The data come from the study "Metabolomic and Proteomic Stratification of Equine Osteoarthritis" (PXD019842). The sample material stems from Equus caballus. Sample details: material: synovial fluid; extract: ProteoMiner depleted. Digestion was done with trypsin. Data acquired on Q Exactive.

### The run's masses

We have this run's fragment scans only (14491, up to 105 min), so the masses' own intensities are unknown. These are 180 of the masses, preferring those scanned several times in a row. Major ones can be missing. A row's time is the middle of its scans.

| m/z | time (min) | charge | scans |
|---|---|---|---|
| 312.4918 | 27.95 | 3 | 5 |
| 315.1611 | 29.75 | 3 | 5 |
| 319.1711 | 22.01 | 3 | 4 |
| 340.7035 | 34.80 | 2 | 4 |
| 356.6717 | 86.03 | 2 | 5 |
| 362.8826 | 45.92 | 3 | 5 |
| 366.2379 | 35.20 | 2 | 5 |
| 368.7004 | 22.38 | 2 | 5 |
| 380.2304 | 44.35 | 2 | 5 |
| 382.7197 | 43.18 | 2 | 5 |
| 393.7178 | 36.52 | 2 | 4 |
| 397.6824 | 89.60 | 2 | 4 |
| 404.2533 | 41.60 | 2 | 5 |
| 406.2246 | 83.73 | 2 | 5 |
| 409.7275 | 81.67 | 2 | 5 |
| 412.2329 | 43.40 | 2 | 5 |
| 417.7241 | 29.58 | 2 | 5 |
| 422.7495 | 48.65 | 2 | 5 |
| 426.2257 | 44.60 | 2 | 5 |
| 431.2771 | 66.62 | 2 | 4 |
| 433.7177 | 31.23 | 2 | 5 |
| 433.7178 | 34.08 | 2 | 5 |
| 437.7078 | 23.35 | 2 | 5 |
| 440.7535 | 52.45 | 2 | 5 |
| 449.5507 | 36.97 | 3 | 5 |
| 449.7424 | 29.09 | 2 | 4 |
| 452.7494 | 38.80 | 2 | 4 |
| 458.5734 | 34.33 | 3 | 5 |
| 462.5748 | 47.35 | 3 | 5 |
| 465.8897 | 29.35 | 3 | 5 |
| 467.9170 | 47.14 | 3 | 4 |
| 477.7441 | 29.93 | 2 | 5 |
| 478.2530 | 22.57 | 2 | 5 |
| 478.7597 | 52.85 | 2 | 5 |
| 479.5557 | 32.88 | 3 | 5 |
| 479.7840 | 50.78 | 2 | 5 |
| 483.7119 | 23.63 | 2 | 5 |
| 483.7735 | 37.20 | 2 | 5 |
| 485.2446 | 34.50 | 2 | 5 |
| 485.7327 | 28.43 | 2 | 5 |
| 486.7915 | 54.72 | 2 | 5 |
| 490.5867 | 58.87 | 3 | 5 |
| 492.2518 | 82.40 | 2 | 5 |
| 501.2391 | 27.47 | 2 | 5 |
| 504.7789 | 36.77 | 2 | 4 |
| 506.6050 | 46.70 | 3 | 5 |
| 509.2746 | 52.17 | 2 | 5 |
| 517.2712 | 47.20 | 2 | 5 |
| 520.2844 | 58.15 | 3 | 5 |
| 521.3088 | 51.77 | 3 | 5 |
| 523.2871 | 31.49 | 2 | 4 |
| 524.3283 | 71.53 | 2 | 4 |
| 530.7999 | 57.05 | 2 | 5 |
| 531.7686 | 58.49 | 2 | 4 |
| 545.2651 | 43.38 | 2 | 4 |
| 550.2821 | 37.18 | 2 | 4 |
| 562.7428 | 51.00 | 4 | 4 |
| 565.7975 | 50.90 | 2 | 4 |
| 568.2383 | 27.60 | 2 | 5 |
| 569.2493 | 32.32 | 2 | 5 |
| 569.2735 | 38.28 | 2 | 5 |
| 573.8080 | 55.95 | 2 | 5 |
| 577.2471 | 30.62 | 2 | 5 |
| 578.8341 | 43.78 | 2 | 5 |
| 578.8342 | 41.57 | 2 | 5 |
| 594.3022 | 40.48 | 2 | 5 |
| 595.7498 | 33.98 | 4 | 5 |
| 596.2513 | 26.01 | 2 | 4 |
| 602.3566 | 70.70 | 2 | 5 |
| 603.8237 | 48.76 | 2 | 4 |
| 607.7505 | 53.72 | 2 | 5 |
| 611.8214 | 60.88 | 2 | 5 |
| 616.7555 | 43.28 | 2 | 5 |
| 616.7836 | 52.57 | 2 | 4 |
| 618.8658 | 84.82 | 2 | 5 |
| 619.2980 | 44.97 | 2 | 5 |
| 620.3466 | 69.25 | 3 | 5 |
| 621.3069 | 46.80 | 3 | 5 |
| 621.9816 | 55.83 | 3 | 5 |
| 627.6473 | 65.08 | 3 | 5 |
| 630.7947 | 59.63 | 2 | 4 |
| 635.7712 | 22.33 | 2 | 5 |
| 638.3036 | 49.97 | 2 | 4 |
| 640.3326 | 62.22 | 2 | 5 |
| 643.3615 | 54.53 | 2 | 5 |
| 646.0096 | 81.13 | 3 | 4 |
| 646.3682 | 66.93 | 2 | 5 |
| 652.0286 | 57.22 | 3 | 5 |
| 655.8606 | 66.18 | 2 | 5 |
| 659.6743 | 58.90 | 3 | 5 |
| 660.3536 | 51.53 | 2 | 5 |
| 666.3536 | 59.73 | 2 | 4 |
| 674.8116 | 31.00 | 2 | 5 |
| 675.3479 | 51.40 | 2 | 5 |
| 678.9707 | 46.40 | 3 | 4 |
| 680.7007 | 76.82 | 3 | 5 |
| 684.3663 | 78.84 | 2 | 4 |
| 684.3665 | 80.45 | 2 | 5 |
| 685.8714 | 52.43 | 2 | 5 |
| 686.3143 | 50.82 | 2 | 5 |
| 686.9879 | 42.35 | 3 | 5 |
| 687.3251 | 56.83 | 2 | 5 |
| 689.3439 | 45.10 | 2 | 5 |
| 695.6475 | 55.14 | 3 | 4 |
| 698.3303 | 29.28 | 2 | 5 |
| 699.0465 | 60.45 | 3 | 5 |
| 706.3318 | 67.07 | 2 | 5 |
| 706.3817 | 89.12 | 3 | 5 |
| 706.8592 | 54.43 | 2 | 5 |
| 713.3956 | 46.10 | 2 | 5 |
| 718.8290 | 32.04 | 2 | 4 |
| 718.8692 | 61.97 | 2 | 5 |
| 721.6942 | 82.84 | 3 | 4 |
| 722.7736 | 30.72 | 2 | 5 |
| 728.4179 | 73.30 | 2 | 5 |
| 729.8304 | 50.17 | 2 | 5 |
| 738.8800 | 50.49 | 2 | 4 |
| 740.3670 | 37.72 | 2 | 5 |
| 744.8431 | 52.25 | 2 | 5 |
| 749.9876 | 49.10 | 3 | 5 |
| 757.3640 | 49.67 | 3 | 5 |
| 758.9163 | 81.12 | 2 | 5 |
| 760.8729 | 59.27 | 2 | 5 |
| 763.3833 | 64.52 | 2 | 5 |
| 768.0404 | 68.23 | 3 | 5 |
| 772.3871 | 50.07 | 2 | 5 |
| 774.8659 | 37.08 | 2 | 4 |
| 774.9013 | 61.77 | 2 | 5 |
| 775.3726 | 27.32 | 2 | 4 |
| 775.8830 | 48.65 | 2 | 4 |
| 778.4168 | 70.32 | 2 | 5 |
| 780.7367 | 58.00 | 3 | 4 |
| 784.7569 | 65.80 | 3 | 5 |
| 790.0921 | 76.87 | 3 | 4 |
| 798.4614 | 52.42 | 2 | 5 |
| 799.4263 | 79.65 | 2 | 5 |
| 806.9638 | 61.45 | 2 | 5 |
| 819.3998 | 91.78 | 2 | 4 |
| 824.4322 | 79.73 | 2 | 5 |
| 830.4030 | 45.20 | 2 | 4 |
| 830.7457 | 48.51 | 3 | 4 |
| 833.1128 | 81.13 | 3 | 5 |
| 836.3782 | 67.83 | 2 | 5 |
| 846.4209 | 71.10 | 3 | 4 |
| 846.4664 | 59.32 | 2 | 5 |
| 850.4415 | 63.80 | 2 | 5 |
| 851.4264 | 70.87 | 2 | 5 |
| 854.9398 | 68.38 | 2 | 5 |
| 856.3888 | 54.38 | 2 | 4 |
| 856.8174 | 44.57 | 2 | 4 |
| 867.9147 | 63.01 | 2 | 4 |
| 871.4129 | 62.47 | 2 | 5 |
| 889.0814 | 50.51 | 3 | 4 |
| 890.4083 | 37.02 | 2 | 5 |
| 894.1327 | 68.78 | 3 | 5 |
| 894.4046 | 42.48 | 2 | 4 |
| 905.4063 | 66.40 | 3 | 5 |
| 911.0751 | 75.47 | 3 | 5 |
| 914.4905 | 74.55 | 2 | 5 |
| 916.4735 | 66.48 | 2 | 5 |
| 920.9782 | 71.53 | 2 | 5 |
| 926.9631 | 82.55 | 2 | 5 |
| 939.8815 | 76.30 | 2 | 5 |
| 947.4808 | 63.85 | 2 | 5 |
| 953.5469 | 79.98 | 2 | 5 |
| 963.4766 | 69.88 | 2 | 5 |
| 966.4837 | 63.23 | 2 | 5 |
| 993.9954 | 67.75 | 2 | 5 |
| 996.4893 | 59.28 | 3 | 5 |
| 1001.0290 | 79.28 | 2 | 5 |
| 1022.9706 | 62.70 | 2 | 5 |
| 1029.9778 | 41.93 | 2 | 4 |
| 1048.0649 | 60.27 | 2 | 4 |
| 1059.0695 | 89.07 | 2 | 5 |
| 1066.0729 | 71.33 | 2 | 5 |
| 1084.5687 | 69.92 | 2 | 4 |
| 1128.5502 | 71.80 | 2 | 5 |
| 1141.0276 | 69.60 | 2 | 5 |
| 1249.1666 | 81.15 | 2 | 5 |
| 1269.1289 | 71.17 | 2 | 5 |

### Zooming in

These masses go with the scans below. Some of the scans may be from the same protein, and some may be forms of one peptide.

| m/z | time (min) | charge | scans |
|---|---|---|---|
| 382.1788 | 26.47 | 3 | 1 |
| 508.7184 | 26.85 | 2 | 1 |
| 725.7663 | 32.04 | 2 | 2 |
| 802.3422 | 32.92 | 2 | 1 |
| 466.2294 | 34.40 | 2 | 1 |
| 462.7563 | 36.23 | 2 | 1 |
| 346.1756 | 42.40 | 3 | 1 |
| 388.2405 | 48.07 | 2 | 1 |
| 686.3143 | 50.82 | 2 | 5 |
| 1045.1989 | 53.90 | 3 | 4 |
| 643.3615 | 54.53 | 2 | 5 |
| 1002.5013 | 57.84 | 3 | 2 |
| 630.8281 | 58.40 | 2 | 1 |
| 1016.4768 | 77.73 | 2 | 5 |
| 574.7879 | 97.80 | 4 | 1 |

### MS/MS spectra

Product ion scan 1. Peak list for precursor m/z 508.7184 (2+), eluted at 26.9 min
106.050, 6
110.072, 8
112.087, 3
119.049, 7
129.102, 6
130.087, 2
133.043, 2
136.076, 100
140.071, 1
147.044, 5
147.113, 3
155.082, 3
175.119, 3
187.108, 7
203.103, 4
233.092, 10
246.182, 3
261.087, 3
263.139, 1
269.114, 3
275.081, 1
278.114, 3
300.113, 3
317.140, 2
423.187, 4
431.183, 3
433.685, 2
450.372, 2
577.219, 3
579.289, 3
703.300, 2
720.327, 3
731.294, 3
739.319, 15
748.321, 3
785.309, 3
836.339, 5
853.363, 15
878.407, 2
Assigned peaks:
y1+: 106.050
immonium R-NH3: 112.087
immonium C(cam): 133.043
immonium Y: 136.076
int PG: 155.082
b2-NH3+: 261.087
y2+: 269.114
int NC(cam): 275.081
b2+: 278.114
int C(cam)R: 317.140
y4+: 423.187
int NC(cam)R: 431.183
b4-NH3+: 577.219
y5+: 579.289
a6+: 720.327
b6-NH3+: 731.294
y6+: 739.319
b6+: 748.321
y7-NH3+: 836.339
y7+: 853.363
Best candidate: YNC(cam)RPGYS
How sure: firm
Protein: Complement component 4 binding protein alpha (C4BPA, A0A3Q2HVB6)

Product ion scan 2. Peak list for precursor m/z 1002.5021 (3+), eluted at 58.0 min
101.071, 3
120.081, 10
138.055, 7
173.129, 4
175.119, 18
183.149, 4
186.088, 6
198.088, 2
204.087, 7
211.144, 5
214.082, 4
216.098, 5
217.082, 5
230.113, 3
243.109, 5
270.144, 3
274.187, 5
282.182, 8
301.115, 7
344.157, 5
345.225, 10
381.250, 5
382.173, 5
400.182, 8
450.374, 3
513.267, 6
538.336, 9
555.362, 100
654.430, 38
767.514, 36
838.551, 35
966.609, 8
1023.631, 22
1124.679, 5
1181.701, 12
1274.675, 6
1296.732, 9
Assigned peaks:
immonium Q: 101.071
immonium F: 120.081
a2+: 173.129
y1+: 175.119
int PI-CO: 183.149
int GQ: 186.088
int NT-H2O: 198.088
int PI: 211.144
int NT: 216.098
int SE: 217.082
int TQ: 230.113
int QN: 243.109
b3-H2O+: 270.144
y2+: 274.187
int PIA: 282.182
int TQN: 344.157
y3+: 345.225
int AIVP: 381.250
b6-H2O+: 513.267
y5-NH3+: 538.336
y5+: 555.362
y6+: 654.430
y7+: 767.514
y8+: 838.551
y9+: 966.609
y10+: 1023.631
y11+: 1124.679
y12+: 1181.701
y13+: 1296.732
Best candidate: LSSGSVSETQNFEQNTDGTGQAIVPIAVR
How sure: good
Protein: C4a anaphylatoxin (LOC100059239, A0A9L0R7H5)

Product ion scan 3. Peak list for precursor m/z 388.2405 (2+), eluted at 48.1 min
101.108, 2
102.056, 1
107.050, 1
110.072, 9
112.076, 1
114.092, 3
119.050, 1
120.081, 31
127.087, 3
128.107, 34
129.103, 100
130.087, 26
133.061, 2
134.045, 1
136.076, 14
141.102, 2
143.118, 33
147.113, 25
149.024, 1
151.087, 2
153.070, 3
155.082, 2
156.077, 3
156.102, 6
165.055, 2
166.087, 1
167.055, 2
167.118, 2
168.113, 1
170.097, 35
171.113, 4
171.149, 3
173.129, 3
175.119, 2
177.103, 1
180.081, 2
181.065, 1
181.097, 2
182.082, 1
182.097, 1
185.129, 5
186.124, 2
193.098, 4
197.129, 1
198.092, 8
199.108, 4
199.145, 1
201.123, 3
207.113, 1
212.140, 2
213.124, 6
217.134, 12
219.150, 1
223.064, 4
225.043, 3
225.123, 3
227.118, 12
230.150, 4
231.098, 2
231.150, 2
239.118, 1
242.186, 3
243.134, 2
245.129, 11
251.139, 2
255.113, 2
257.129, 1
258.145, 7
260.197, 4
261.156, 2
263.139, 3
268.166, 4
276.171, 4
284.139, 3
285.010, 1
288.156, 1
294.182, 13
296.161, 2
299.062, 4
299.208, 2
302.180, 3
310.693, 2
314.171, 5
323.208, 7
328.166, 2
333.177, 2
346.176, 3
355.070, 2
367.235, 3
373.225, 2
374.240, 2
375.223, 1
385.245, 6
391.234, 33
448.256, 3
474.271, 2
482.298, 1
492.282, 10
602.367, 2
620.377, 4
Assigned peaks:
immonium K: 101.108
immonium F: 120.081
y1-H2O+: 129.103
y1-NH3+: 130.087
y1+: 147.113
b2-H2O+: 167.118
b2+: 185.129
y2-H2O+: 276.171
y2+: 294.182
int TPF-H2O: 328.166
int TPF: 346.176
b4-H2O+: 367.235
y3-H2O+: 373.225
b4+: 385.245
y3+: 391.234
y4-H2O+: 474.271
b5+: 482.298
y4+: 492.282
Best candidate: LAVTPFK
How sure: firm
Protein: Thymopoietin (TMPO, A0A5F5PV98)

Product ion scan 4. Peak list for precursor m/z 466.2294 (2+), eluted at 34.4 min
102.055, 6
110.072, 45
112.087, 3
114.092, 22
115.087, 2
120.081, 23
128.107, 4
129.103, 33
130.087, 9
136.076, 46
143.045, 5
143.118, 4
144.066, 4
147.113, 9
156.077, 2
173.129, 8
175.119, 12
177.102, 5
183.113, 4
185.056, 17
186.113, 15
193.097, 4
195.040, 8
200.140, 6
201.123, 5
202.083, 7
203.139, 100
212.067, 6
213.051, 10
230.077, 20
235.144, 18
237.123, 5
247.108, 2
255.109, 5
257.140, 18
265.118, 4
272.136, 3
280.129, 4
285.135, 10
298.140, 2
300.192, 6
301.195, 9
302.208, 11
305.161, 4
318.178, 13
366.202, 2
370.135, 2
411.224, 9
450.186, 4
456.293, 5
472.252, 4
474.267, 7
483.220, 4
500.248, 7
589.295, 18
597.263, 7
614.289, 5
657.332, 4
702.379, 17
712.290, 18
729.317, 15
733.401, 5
Assigned peaks:
immonium R-NH3: 112.087
a2+: 202.083
y2+: 203.139
b2-H2O+: 212.067
b2-NH3+: 213.051
b2+: 230.077
y4+: 474.267
int LDRD: 500.248
y5+: 589.295
b5-NH3+: 597.263
b5+: 614.289
y6+: 702.379
b6-NH3+: 712.290
b6+: 729.317
Best candidate: DNLDRDIA
How sure: firm
Protein: Prothrombin (F2, F7BFJ1)

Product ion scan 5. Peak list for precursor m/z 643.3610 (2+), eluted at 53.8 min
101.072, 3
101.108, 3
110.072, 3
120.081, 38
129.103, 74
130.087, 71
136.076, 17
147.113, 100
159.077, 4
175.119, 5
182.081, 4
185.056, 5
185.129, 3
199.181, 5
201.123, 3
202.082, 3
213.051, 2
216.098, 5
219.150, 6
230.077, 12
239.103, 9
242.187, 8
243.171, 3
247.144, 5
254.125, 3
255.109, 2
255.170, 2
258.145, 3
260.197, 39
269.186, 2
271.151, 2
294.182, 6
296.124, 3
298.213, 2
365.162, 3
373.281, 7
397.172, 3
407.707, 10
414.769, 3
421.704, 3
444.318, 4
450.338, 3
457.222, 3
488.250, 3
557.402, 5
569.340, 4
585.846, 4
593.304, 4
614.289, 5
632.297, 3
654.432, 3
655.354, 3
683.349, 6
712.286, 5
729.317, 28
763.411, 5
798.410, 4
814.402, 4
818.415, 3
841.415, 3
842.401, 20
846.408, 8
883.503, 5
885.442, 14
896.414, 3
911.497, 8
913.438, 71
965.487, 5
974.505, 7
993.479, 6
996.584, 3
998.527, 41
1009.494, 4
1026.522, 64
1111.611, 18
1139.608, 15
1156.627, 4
Relative to scan 4, this peptide measures about 354.26 Da heavier. Recurring here: scan 4's b2+, b5+ and b6+. Shifted by that mass: that scan's y2+ to 557.402 (y5+ here).
Assigned peaks:
immonium K: 101.108
y1-H2O+: 129.103
y1-NH3+: 130.087
y1+: 147.113
int IA: 185.129
a2+: 202.082
b2-NH3+: 213.051
b2+: 230.077
y2-H2O+: 242.187
y2-NH3+: 243.171
y2+: 260.197
int IAL: 298.213
b6++: 365.162
y3+: 373.281
y7++: 414.769
b7++: 421.704
y4+: 444.318
b8++: 457.222
y5+: 557.402
y10++: 585.846
b5+: 614.289
b6-NH3+: 712.286
b6+: 729.317
a7+: 814.402
b7+: 842.401
a8+: 885.442
b8-NH3+: 896.414
b8+: 913.438
a9+: 998.527
b9-NH3+: 1009.494
b9+: 1026.522
a10+: 1111.611
b10+: 1139.608
Best candidate: DNLDRDIALLK
How sure: firm
Protein: Prothrombin (F2, F7BFJ1)

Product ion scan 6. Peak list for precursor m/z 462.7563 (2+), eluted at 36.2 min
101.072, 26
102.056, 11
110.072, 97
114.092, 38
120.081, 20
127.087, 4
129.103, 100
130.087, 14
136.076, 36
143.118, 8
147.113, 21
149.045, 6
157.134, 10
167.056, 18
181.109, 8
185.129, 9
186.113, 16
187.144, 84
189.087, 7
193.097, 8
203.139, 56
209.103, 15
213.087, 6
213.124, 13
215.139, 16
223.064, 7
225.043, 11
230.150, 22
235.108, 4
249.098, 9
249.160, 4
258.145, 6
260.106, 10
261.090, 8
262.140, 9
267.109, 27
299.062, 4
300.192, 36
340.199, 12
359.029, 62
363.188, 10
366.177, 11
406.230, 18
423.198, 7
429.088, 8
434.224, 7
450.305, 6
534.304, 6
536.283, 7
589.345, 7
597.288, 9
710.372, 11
Assigned peaks:
y1-H2O+: 129.103
y1-NH3+: 130.087
immonium Y: 136.076
y1+: 147.113
a2+: 187.144
y4-NH3++: 209.103
b2+: 215.139
y2+: 262.140
y3+: 363.188
y4+: 434.224
y5+: 597.288
y6+: 710.372
Best candidate: TLIYATN(deam)K
How sure: good
Protein: Immmunoglobulin lambda light chain variable region (IGL, A0A0A1E6F4)

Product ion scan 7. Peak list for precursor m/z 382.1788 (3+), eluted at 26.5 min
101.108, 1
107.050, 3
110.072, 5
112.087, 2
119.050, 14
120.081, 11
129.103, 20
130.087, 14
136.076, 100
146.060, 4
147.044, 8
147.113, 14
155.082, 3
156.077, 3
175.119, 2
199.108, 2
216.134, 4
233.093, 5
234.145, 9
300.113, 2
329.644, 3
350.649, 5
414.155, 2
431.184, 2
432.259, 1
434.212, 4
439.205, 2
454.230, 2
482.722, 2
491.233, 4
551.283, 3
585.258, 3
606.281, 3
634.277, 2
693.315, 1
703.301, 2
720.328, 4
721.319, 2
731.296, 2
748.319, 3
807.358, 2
Against scan 1, the neutral mass is about 128.09 Da heavier. Shared peaks include scan 1's b6+. Shifted by that mass: scan 1's y1+ to 234.145 (y2+ here), y4+ to 551.283 (y5+ here).
Assigned peaks:
immonium K: 101.108
immonium R-NH3: 112.087
y1-H2O+: 129.103
y1-NH3+: 130.087
immonium Y: 136.076
y1+: 147.113
int PG: 155.082
y3++: 199.108
y2-H2O+: 216.134
y2+: 234.145
int NC(cam)R: 431.184
y7++: 434.212
y4+: 454.230
y8-NH3++: 482.722
y8++: 491.233
y5+: 551.283
a6+: 720.328
b6-NH3+: 731.296
b6+: 748.319
Best candidate: YNC(cam)RPGYSK
How sure: firm
Protein: Complement component 4 binding protein alpha (C4BPA, A0A3Q2HVB6)

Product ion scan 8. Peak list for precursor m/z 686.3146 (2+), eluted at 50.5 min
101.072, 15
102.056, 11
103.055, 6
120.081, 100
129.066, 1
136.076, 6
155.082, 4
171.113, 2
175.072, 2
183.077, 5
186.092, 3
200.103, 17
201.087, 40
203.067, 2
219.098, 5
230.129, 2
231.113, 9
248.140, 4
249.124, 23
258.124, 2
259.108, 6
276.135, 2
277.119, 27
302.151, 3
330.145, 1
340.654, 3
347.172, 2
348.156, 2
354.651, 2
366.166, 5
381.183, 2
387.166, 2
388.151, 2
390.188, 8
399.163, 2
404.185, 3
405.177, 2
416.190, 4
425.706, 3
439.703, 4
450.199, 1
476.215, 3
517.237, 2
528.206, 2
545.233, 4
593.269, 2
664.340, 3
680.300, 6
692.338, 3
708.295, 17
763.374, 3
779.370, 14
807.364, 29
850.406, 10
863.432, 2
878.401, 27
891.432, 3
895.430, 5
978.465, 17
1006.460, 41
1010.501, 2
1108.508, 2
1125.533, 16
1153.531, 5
Assigned peaks:
immonium Q: 101.072
immonium E: 102.056
immonium F: 120.081
immonium Y: 136.076
int VA: 171.113
a2+: 175.072
int AQ: 200.103
y2-H2O+: 201.087
b2+: 203.067
y2+: 219.098
int QF-CO: 248.140
int FE-CO: 249.124
int FE-H2O: 259.108
int QF: 276.135
int FE: 277.119
int AQF: 347.172
y3-H2O+: 348.156
b6++: 354.651
y3+: 366.166
int QFE-H2O: 387.166
b4-NH3+: 399.163
b7++: 404.185
int QFE: 405.177
b4+: 416.190
b8++: 439.703
y4-H2O+: 476.215
a5+: 517.237
b5-NH3+: 528.206
b5+: 545.233
a6+: 680.300
b6+: 708.295
a7+: 779.370
b7+: 807.364
a8+: 850.406
b8+: 878.401
a9+: 978.465
b9+: 1006.460
a10+: 1125.533
b10+: 1153.531
Best candidate: DSGREYVAQFEA
How sure: firm
Protein: Apolipoprotein A-I (APOA1, A0A9L0RR06)

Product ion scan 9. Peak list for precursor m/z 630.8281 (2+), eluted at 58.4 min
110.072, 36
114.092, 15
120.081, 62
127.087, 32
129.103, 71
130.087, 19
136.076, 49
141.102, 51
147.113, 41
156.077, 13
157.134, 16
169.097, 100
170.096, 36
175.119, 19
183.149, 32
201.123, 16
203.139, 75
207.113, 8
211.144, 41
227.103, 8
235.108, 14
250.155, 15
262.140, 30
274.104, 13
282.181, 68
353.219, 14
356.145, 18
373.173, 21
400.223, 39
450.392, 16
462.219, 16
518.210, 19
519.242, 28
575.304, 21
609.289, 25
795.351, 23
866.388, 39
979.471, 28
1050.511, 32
Assigned peaks:
immonium F: 120.081
y1-H2O+: 129.103
y1-NH3+: 130.087
y1+: 147.113
a2+: 183.149
b2+: 211.144
y2+: 262.140
b3+: 282.181
int PALA: 353.219
y3-H2O+: 373.173
y4+: 462.219
y5+: 609.289
y7+: 795.351
y8+: 866.388
y9+: 979.471
y10+: 1050.511
Best candidate: LPALAADFAEDK
How sure: firm
Protein: Albumin (ALB, P35747)

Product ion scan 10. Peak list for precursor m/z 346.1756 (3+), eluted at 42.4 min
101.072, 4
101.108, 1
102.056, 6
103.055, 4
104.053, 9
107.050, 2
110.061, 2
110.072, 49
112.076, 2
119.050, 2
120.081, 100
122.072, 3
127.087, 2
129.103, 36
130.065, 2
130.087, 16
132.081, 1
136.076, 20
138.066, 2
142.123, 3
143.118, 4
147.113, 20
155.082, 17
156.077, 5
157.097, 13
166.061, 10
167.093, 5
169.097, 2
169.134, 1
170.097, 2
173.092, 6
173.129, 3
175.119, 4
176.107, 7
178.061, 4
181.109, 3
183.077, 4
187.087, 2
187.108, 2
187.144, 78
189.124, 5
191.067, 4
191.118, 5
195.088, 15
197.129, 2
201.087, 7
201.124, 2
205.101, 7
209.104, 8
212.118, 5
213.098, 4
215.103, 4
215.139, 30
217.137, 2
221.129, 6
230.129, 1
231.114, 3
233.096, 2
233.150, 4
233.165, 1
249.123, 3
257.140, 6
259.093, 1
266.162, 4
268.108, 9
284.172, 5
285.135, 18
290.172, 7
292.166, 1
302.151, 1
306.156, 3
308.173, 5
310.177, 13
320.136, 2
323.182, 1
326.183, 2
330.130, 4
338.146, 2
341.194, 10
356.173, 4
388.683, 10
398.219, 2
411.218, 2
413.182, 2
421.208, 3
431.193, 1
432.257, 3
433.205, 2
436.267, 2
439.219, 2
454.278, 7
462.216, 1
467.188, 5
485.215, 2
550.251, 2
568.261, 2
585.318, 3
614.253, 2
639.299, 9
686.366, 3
Assigned peaks:
immonium K: 101.108
immonium E: 102.056
immonium H: 110.072
immonium F: 120.081
y1-H2O+: 129.103
y1-NH3+: 130.087
immonium Y: 136.076
y1+: 147.113
a2+: 233.165
y2-H2O+: 292.166
y2+: 310.177
int HAE-H2O: 320.136
int AEE: 330.130
int HAE: 338.146
int FHA: 356.173
y6++: 388.683
b3+: 398.219
y3-H2O+: 421.208
y3+: 439.219
y7++: 462.216
int HAEE: 467.188
int FHAE: 485.215
y4-H2O+: 550.251
y4+: 568.261
y5+: 639.299
Best candidate: LFHAEEYK
How sure: firm
Protein: Albumin (ALB, P35747)

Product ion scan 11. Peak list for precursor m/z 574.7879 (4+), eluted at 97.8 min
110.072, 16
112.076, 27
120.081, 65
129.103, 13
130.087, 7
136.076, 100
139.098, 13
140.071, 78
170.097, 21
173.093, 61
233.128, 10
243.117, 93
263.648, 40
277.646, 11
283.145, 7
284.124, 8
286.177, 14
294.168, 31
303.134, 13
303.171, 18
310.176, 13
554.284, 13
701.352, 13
Assigned peaks:
immonium H: 110.072
immonium F: 120.081
y1-H2O+: 129.103
y1-NH3+: 130.087
immonium Y: 136.076
b4++: 277.646
int GPE: 284.124
b2+: 294.168
y2+: 310.176
b4+: 554.284
b5+: 701.352
Best candidate: RHPYFYGPELLFHAEEYK
How sure: tentative
Protein: Albumin (ALB, P35747), if the peptide is right

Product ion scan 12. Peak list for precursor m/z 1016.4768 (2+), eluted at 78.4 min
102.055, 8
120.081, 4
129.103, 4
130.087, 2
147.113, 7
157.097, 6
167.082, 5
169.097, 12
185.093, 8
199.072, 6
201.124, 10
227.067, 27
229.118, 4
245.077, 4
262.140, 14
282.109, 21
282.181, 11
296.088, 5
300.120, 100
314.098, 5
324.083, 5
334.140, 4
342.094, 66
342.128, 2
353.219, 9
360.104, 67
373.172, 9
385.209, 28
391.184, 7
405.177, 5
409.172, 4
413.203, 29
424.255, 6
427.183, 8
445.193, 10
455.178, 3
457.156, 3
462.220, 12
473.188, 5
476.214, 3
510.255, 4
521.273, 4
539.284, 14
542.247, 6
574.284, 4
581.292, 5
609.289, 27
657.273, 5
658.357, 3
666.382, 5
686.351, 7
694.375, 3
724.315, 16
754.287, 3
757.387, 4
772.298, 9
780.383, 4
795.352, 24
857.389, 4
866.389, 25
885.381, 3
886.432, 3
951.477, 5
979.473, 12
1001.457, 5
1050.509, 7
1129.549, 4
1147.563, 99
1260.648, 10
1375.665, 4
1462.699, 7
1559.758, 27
Against scan 9, the neutral mass is about 771.30 Da heavier. The peaks in common include that scan's y1+, y2+, y4+, y5+, y7+, y8+, y9+ and y10+.
Assigned peaks:
a1+: 102.055
immonium F: 120.081
y1-H2O+: 129.103
y1-NH3+: 130.087
y1+: 147.113
int PS-CO: 157.097
int PS-H2O: 167.082
int PA: 169.097
int PS: 185.093
int DL-CO: 201.124
b2-H2O+: 227.067
int DL: 229.118
b2+: 245.077
y2+: 262.140
int PSD-H2O: 282.109
int LPA: 282.181
int PSD: 300.120
int ADF: 334.140
b3-H2O+: 342.094
int PALA: 353.219
b3+: 360.104
y3-H2O+: 373.172
y3+: 391.184
int AADF: 405.177
int DLPS: 413.203
int PALAA: 424.255
y4-NH3+: 445.193
b4-H2O+: 455.178
y4+: 462.220
b4+: 473.188
int PSDLP: 510.255
int PALAAD: 539.284
y11++: 574.284
int PSDLPA: 581.292
y5+: 609.289
b6+: 657.273
y6+: 724.315
b7-H2O+: 754.287
b7+: 772.298
y15++: 780.383
y7+: 795.352
a8+: 857.389
y8+: 866.389
b8+: 885.381
y9+: 979.473
y10+: 1050.509
y11-H2O+: 1129.549
y11+: 1147.563
y12+: 1260.648
y13+: 1375.665
y14+: 1462.699
y15+: 1559.758
Best candidate: EDDLPSDLPALAADFAEDK
How sure: firm
Protein: Albumin (ALB, P35747)

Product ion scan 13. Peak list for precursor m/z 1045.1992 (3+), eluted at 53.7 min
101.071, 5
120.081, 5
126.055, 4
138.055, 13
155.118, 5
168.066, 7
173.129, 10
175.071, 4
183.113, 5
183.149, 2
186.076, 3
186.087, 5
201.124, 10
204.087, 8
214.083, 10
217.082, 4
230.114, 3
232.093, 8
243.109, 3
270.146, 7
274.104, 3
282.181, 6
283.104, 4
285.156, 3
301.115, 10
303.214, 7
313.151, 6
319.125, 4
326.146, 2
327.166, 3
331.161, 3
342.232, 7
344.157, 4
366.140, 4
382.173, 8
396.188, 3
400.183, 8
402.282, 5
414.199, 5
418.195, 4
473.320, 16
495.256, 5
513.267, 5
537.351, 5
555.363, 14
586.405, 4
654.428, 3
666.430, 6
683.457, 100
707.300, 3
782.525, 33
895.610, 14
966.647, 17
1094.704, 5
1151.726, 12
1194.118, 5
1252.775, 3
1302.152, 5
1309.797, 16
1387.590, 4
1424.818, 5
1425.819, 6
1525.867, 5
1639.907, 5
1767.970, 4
Compared with scan 2, the neutral mass is about 128.09 Da heavier. Shifted by that mass: scan 2's y1+ to 303.214 (y2+ here), y2+ to 402.282 (y3+ here), y3+ to 473.320 (y4+ here), y5+ to 683.457 (y6+ here), y6+ to 782.525 (y7+ here).
Assigned peaks:
immonium Q: 101.071
immonium F: 120.081
a2+: 173.129
int SS: 175.071
b2-H2O+: 183.113
int GQ: 186.087
b2+: 201.124
int SSG-H2O: 214.083
int SE: 217.082
int TQ: 230.114
int SSG: 232.093
int QN: 243.109
b3-H2O+: 270.146
int TDG: 274.104
int PIA: 282.181
y2+: 303.214
int SSGS: 319.125
int TQN-H2O: 326.146
b4-H2O+: 327.166
int SGSV: 331.161
y6++: 342.232
int TQN: 344.157
y3+: 402.282
b5-H2O+: 414.199
y4+: 473.320
b6-H2O+: 513.267
int PIAVR: 537.351
y5+: 586.405
y6-NH3+: 666.430
y6+: 683.457
y7+: 782.525
y8+: 895.610
y9+: 966.647
y10+: 1094.704
y11+: 1151.726
y22++: 1194.118
y12+: 1252.775
y24++: 1302.152
y13+: 1309.797
y14+: 1424.818
y14+ isotope: 1425.819
y15+: 1525.867
y16+: 1639.907
y17+: 1767.970
Best candidate: LSSGSVSETQNFEQNTDGTGQAIVPIAVRK
How sure: firm
Protein: C4a anaphylatoxin (LOC100059239, A0A9L0R7H5)

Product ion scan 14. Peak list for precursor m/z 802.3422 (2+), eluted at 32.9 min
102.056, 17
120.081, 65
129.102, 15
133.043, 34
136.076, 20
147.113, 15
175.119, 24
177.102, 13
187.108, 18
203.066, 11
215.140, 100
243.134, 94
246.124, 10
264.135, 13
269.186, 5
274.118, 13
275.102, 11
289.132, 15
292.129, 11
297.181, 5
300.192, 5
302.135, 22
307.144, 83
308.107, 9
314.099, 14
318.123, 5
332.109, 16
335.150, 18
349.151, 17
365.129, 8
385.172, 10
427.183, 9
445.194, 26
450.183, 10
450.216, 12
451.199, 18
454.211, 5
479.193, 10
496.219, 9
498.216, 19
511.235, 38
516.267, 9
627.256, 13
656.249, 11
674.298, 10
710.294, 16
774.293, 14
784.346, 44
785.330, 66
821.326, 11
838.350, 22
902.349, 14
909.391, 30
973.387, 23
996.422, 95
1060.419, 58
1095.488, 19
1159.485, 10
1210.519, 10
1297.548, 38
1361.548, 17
Assigned peaks:
immonium E: 102.056
immonium C(cam): 133.043
immonium Y: 136.076
y1+: 175.119
a2+: 215.140
b2+: 243.134
int SDV: 302.135
int ESD-H2O: 314.099
y2-NH3+: 318.123
int ESD: 332.109
y2+: 335.150
b4-H2O+: 427.183
b4+: 445.194
y3+: 498.216
y4+: 627.256
y5-CH4SO+: 710.294
y5+: 774.293
y6-CH4SO+: 838.350
y6+: 902.349
y7-CH4SO+: 909.391
y7+: 973.387
y8-CH4SO+: 996.422
y8+: 1060.419
y9-CH4SO+: 1095.488
y9+: 1159.485
y10-CH4SO+: 1210.519
y11-CH4SO+: 1297.548
y11+: 1361.548
Best candidate: LESDVSAQM(ox)EYC(cam)R
How sure: firm
Protein: Fibrinogen beta chain (FGB, F6PH38)

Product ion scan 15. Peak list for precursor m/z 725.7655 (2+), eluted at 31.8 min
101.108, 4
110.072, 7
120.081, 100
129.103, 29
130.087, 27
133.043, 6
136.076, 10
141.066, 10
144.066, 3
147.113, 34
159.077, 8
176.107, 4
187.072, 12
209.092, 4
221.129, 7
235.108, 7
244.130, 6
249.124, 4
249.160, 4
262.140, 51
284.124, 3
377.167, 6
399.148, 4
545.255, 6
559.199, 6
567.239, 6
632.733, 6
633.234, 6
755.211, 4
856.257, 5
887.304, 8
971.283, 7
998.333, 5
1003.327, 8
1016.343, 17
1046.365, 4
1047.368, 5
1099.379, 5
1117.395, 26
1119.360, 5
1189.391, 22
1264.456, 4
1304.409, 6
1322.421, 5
Assigned peaks:
immonium K: 101.108
immonium F: 120.081
y1-H2O+: 129.103
y1-NH3+: 130.087
immonium C(cam): 133.043
y1+: 147.113
a2+: 159.077
b2+: 187.072
int FT-CO: 221.129
y2-H2O+: 244.130
int FT: 249.124
y2+: 262.140
y3+: 399.148
y9++: 559.199
y5+: 567.239
y10++: 632.733
y10++ isotope: 633.234
y7+: 887.304
y8-H2O+: 998.333
y8+: 1016.343
y9-H2O+: 1099.379
y9+: 1117.395
b10+: 1189.391
y10+: 1264.456
b11+: 1304.409
Best candidate: ADFTEC(cam)C(cam)PADDK with a sodium ion in place of a proton (+21.982 Da); the site is not settled
How sure: good
Protein: Albumin (ALB, P35747)

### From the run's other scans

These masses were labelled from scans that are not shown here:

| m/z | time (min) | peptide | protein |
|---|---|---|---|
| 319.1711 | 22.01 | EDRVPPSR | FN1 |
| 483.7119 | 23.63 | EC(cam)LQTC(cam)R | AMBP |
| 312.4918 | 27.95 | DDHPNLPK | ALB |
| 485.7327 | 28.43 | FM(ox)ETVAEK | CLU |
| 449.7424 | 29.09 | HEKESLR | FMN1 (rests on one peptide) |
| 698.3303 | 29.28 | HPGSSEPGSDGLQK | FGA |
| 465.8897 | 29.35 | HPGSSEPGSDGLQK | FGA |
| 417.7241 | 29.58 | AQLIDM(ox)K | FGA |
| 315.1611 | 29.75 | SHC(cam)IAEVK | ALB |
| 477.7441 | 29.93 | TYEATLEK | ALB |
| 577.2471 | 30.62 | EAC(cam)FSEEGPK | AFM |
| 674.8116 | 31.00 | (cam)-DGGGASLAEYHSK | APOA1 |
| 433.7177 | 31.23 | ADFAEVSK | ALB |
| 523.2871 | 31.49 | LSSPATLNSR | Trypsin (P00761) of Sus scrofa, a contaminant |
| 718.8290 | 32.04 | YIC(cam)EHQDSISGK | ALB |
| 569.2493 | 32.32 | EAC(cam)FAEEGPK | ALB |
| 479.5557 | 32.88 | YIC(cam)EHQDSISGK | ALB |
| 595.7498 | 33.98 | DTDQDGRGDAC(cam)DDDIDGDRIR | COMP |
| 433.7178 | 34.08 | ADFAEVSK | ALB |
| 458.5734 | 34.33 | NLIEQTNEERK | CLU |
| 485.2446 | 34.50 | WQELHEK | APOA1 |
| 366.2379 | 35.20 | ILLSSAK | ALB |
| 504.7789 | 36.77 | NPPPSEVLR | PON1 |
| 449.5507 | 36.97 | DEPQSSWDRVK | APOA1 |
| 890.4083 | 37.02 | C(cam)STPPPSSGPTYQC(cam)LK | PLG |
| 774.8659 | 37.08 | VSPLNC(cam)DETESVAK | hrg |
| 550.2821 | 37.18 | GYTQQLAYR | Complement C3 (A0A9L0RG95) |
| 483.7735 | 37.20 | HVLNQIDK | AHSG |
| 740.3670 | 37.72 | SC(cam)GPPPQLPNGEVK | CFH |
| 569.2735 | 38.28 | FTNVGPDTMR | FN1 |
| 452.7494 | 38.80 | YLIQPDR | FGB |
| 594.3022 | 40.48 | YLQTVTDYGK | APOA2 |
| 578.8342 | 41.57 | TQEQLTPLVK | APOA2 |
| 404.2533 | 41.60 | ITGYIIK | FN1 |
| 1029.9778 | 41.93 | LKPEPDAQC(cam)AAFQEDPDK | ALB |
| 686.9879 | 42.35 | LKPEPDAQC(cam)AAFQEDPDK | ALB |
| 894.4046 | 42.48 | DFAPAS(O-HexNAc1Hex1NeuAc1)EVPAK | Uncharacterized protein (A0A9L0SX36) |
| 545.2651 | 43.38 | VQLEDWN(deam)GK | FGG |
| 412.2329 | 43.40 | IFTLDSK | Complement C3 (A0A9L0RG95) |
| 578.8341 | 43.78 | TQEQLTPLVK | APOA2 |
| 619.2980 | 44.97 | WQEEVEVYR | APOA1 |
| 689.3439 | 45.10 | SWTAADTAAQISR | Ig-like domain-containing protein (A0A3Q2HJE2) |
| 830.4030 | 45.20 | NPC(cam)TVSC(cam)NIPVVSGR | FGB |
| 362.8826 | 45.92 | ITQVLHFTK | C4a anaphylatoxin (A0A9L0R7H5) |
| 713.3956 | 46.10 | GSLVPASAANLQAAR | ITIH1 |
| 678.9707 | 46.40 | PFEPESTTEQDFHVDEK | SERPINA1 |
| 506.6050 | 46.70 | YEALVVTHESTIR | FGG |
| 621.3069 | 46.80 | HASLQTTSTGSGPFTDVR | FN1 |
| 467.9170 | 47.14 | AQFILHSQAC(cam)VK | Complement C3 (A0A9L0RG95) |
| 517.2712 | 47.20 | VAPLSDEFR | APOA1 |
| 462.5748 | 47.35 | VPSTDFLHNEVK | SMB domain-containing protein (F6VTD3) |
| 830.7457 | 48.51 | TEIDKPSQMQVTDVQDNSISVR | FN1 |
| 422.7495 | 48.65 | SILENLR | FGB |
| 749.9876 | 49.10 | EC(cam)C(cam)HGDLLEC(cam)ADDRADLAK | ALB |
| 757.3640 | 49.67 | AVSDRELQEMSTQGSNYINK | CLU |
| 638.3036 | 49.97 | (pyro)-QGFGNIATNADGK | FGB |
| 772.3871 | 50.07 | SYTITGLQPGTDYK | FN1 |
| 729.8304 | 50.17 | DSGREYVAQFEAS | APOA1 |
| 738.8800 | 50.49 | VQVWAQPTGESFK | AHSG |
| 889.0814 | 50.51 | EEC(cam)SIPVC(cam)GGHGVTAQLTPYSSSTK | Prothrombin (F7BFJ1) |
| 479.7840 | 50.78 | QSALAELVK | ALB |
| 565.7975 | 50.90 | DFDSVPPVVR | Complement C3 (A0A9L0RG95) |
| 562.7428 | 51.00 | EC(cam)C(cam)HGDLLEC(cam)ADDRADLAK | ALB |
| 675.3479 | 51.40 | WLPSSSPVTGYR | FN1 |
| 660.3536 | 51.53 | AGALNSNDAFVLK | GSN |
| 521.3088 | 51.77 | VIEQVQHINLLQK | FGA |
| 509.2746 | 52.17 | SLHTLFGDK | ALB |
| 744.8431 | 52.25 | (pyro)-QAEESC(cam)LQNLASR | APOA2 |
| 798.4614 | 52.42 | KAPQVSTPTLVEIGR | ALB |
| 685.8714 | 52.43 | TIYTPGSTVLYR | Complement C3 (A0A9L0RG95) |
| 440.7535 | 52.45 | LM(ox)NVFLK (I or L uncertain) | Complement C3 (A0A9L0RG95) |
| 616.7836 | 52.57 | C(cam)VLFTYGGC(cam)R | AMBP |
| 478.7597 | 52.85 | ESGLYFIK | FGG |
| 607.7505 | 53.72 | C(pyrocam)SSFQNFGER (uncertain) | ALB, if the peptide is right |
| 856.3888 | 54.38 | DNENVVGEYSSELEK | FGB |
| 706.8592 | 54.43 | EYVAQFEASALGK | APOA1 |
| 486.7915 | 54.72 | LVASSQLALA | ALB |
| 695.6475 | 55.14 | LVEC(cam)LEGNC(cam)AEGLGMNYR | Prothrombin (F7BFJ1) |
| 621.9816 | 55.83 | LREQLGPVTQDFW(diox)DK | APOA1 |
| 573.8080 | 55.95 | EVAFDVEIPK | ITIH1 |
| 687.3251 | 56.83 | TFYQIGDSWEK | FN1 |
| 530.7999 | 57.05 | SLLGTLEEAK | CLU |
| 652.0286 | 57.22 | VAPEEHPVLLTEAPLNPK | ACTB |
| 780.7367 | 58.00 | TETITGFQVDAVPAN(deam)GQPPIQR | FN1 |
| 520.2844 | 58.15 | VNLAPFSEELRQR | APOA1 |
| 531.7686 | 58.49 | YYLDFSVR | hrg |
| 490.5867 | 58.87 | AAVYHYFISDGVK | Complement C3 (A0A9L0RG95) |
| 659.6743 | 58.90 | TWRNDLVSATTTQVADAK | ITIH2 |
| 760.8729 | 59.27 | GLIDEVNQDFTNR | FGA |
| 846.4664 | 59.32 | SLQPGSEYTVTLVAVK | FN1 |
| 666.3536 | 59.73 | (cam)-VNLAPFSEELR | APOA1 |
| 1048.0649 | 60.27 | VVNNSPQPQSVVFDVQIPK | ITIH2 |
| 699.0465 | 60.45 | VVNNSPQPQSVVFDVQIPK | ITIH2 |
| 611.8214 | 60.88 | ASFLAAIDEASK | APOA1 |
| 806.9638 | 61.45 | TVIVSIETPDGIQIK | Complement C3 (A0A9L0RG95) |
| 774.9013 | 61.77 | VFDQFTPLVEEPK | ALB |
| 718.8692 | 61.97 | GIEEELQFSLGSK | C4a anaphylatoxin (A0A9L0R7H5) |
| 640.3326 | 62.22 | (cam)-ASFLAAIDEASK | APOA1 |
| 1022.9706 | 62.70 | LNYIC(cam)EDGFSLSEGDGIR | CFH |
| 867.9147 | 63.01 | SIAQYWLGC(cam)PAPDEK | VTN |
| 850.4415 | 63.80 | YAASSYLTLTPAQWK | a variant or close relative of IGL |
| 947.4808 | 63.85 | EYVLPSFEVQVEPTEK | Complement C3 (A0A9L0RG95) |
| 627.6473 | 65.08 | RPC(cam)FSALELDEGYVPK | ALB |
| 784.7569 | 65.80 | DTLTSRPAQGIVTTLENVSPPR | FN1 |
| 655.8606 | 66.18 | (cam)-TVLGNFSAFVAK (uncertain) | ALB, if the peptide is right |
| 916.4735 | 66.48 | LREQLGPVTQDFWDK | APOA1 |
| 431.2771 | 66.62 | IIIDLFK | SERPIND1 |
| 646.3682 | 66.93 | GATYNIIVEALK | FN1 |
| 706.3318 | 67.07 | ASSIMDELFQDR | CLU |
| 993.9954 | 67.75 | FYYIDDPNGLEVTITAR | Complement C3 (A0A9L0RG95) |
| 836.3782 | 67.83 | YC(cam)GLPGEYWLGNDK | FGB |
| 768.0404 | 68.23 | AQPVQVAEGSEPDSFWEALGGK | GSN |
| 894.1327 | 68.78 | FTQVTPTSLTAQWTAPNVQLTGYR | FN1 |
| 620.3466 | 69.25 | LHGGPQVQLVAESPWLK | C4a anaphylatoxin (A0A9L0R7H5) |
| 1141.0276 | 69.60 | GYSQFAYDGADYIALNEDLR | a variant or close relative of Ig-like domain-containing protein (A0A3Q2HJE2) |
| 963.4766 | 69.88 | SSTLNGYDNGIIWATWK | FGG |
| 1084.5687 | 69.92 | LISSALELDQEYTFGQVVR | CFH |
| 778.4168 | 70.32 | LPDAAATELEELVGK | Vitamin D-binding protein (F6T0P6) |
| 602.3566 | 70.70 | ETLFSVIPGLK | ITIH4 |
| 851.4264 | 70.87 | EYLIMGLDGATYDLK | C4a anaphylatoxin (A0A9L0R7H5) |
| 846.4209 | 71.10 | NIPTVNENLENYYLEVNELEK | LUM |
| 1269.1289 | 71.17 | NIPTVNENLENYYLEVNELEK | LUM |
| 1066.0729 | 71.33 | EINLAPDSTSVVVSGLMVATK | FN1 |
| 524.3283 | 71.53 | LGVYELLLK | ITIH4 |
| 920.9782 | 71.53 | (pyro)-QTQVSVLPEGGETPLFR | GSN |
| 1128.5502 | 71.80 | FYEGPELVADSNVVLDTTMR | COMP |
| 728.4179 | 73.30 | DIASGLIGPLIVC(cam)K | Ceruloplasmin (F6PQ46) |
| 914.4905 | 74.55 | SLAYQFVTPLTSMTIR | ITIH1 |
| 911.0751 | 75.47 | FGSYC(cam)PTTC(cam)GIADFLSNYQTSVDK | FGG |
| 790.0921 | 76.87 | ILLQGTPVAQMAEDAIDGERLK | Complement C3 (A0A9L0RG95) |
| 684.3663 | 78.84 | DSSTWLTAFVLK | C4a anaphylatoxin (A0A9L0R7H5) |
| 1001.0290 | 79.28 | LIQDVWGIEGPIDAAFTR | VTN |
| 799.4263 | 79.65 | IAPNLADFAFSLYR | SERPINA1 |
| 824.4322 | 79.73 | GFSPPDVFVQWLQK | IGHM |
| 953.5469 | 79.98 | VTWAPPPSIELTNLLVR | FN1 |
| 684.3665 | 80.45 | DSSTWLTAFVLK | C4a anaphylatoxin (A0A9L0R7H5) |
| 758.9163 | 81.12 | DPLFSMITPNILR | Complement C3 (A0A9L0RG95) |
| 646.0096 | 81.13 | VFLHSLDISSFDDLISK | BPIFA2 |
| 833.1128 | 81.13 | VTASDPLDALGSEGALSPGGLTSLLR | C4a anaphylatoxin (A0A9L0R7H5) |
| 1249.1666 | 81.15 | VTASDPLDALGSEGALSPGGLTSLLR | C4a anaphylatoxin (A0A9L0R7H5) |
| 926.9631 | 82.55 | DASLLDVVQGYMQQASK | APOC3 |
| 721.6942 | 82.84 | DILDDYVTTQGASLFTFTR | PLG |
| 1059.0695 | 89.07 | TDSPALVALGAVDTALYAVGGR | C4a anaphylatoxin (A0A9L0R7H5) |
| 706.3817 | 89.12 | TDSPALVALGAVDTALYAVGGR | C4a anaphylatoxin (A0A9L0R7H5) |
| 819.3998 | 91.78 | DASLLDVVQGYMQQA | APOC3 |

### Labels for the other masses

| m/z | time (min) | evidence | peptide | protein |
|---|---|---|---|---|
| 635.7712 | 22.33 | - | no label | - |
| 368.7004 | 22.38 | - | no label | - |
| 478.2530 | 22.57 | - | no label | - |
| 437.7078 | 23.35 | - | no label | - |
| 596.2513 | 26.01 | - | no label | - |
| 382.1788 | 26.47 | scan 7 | YNC(cam)RPGYSK | C4BPA |
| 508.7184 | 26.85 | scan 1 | YNC(cam)RPGYS | C4BPA |
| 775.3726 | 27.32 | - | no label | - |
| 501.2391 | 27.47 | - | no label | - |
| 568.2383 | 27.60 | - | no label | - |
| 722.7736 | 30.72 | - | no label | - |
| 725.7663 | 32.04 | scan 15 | ADFTEC(cam)C(cam)PADDK + a sodium ion in place of a proton (+21.982 Da) (site open) | ALB |
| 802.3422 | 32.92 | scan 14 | LESDVSAQM(ox)EYC(cam)R | FGB |
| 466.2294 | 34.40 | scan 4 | DNLDRDIA | Prothrombin (F7BFJ1) |
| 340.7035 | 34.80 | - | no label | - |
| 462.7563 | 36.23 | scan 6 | TLIYATN(deam)K | IGL |
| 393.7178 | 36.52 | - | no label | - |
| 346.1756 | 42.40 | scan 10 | LFHAEEYK | ALB |
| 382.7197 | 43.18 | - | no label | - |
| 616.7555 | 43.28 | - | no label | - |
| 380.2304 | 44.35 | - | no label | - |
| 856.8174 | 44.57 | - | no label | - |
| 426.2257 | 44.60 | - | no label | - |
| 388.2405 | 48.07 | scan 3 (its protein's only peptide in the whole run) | LAVTPFK | TMPO (rests on one peptide) |
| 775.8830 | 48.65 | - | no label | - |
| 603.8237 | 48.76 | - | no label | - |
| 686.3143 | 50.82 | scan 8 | DSGREYVAQFEA | APOA1 |
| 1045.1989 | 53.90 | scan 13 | LSSGSVSETQNFEQNTDGTGQAIVPIAVRK | C4a anaphylatoxin (A0A9L0R7H5) |
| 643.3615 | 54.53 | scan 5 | DNLDRDIALLK | Prothrombin (F7BFJ1) |
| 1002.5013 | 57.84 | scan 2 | LSSGSVSETQNFEQNTDGTGQAIVPIAVR | C4a anaphylatoxin (A0A9L0R7H5) |
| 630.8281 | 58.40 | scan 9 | LPALAADFAEDK | ALB |
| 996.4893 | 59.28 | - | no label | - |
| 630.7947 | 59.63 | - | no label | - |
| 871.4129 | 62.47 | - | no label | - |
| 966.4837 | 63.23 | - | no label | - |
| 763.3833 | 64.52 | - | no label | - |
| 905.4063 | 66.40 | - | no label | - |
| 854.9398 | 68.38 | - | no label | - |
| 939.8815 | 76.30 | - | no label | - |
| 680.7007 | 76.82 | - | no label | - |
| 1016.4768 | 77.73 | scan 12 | EDDLPSDLPALAADFAEDK | ALB |
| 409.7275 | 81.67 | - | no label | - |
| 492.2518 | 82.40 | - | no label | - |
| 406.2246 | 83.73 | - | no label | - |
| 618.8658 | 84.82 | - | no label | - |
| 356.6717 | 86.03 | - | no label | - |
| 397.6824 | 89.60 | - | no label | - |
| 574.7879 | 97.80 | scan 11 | RHPYFYGPELLFHAEEYK (uncertain) | ALB, if the peptide is right |

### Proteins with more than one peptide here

- Scans 1 and 7: 2 peptides of Complement component 4 binding protein alpha (C4BPA, A0A3Q2HVB6). These scans cover residues 197-205 of its 714 residues.
- Scans 2 and 13: 2 peptides of C4a anaphylatoxin (LOC100059239, A0A9L0R7H5). These scans cover residues 409-438 of its 1744 residues.
- Scans 4 and 5: 2 peptides of Prothrombin (F2, F7BFJ1). These scans cover residues 457-467 of its 622 residues.
- Scans 9, 10, 12 and 15: 4 peptides of Albumin (ALB, P35747). These scans cover residues 178-197 and 318-336 of its 607 residues. Scan 11 may belong here too.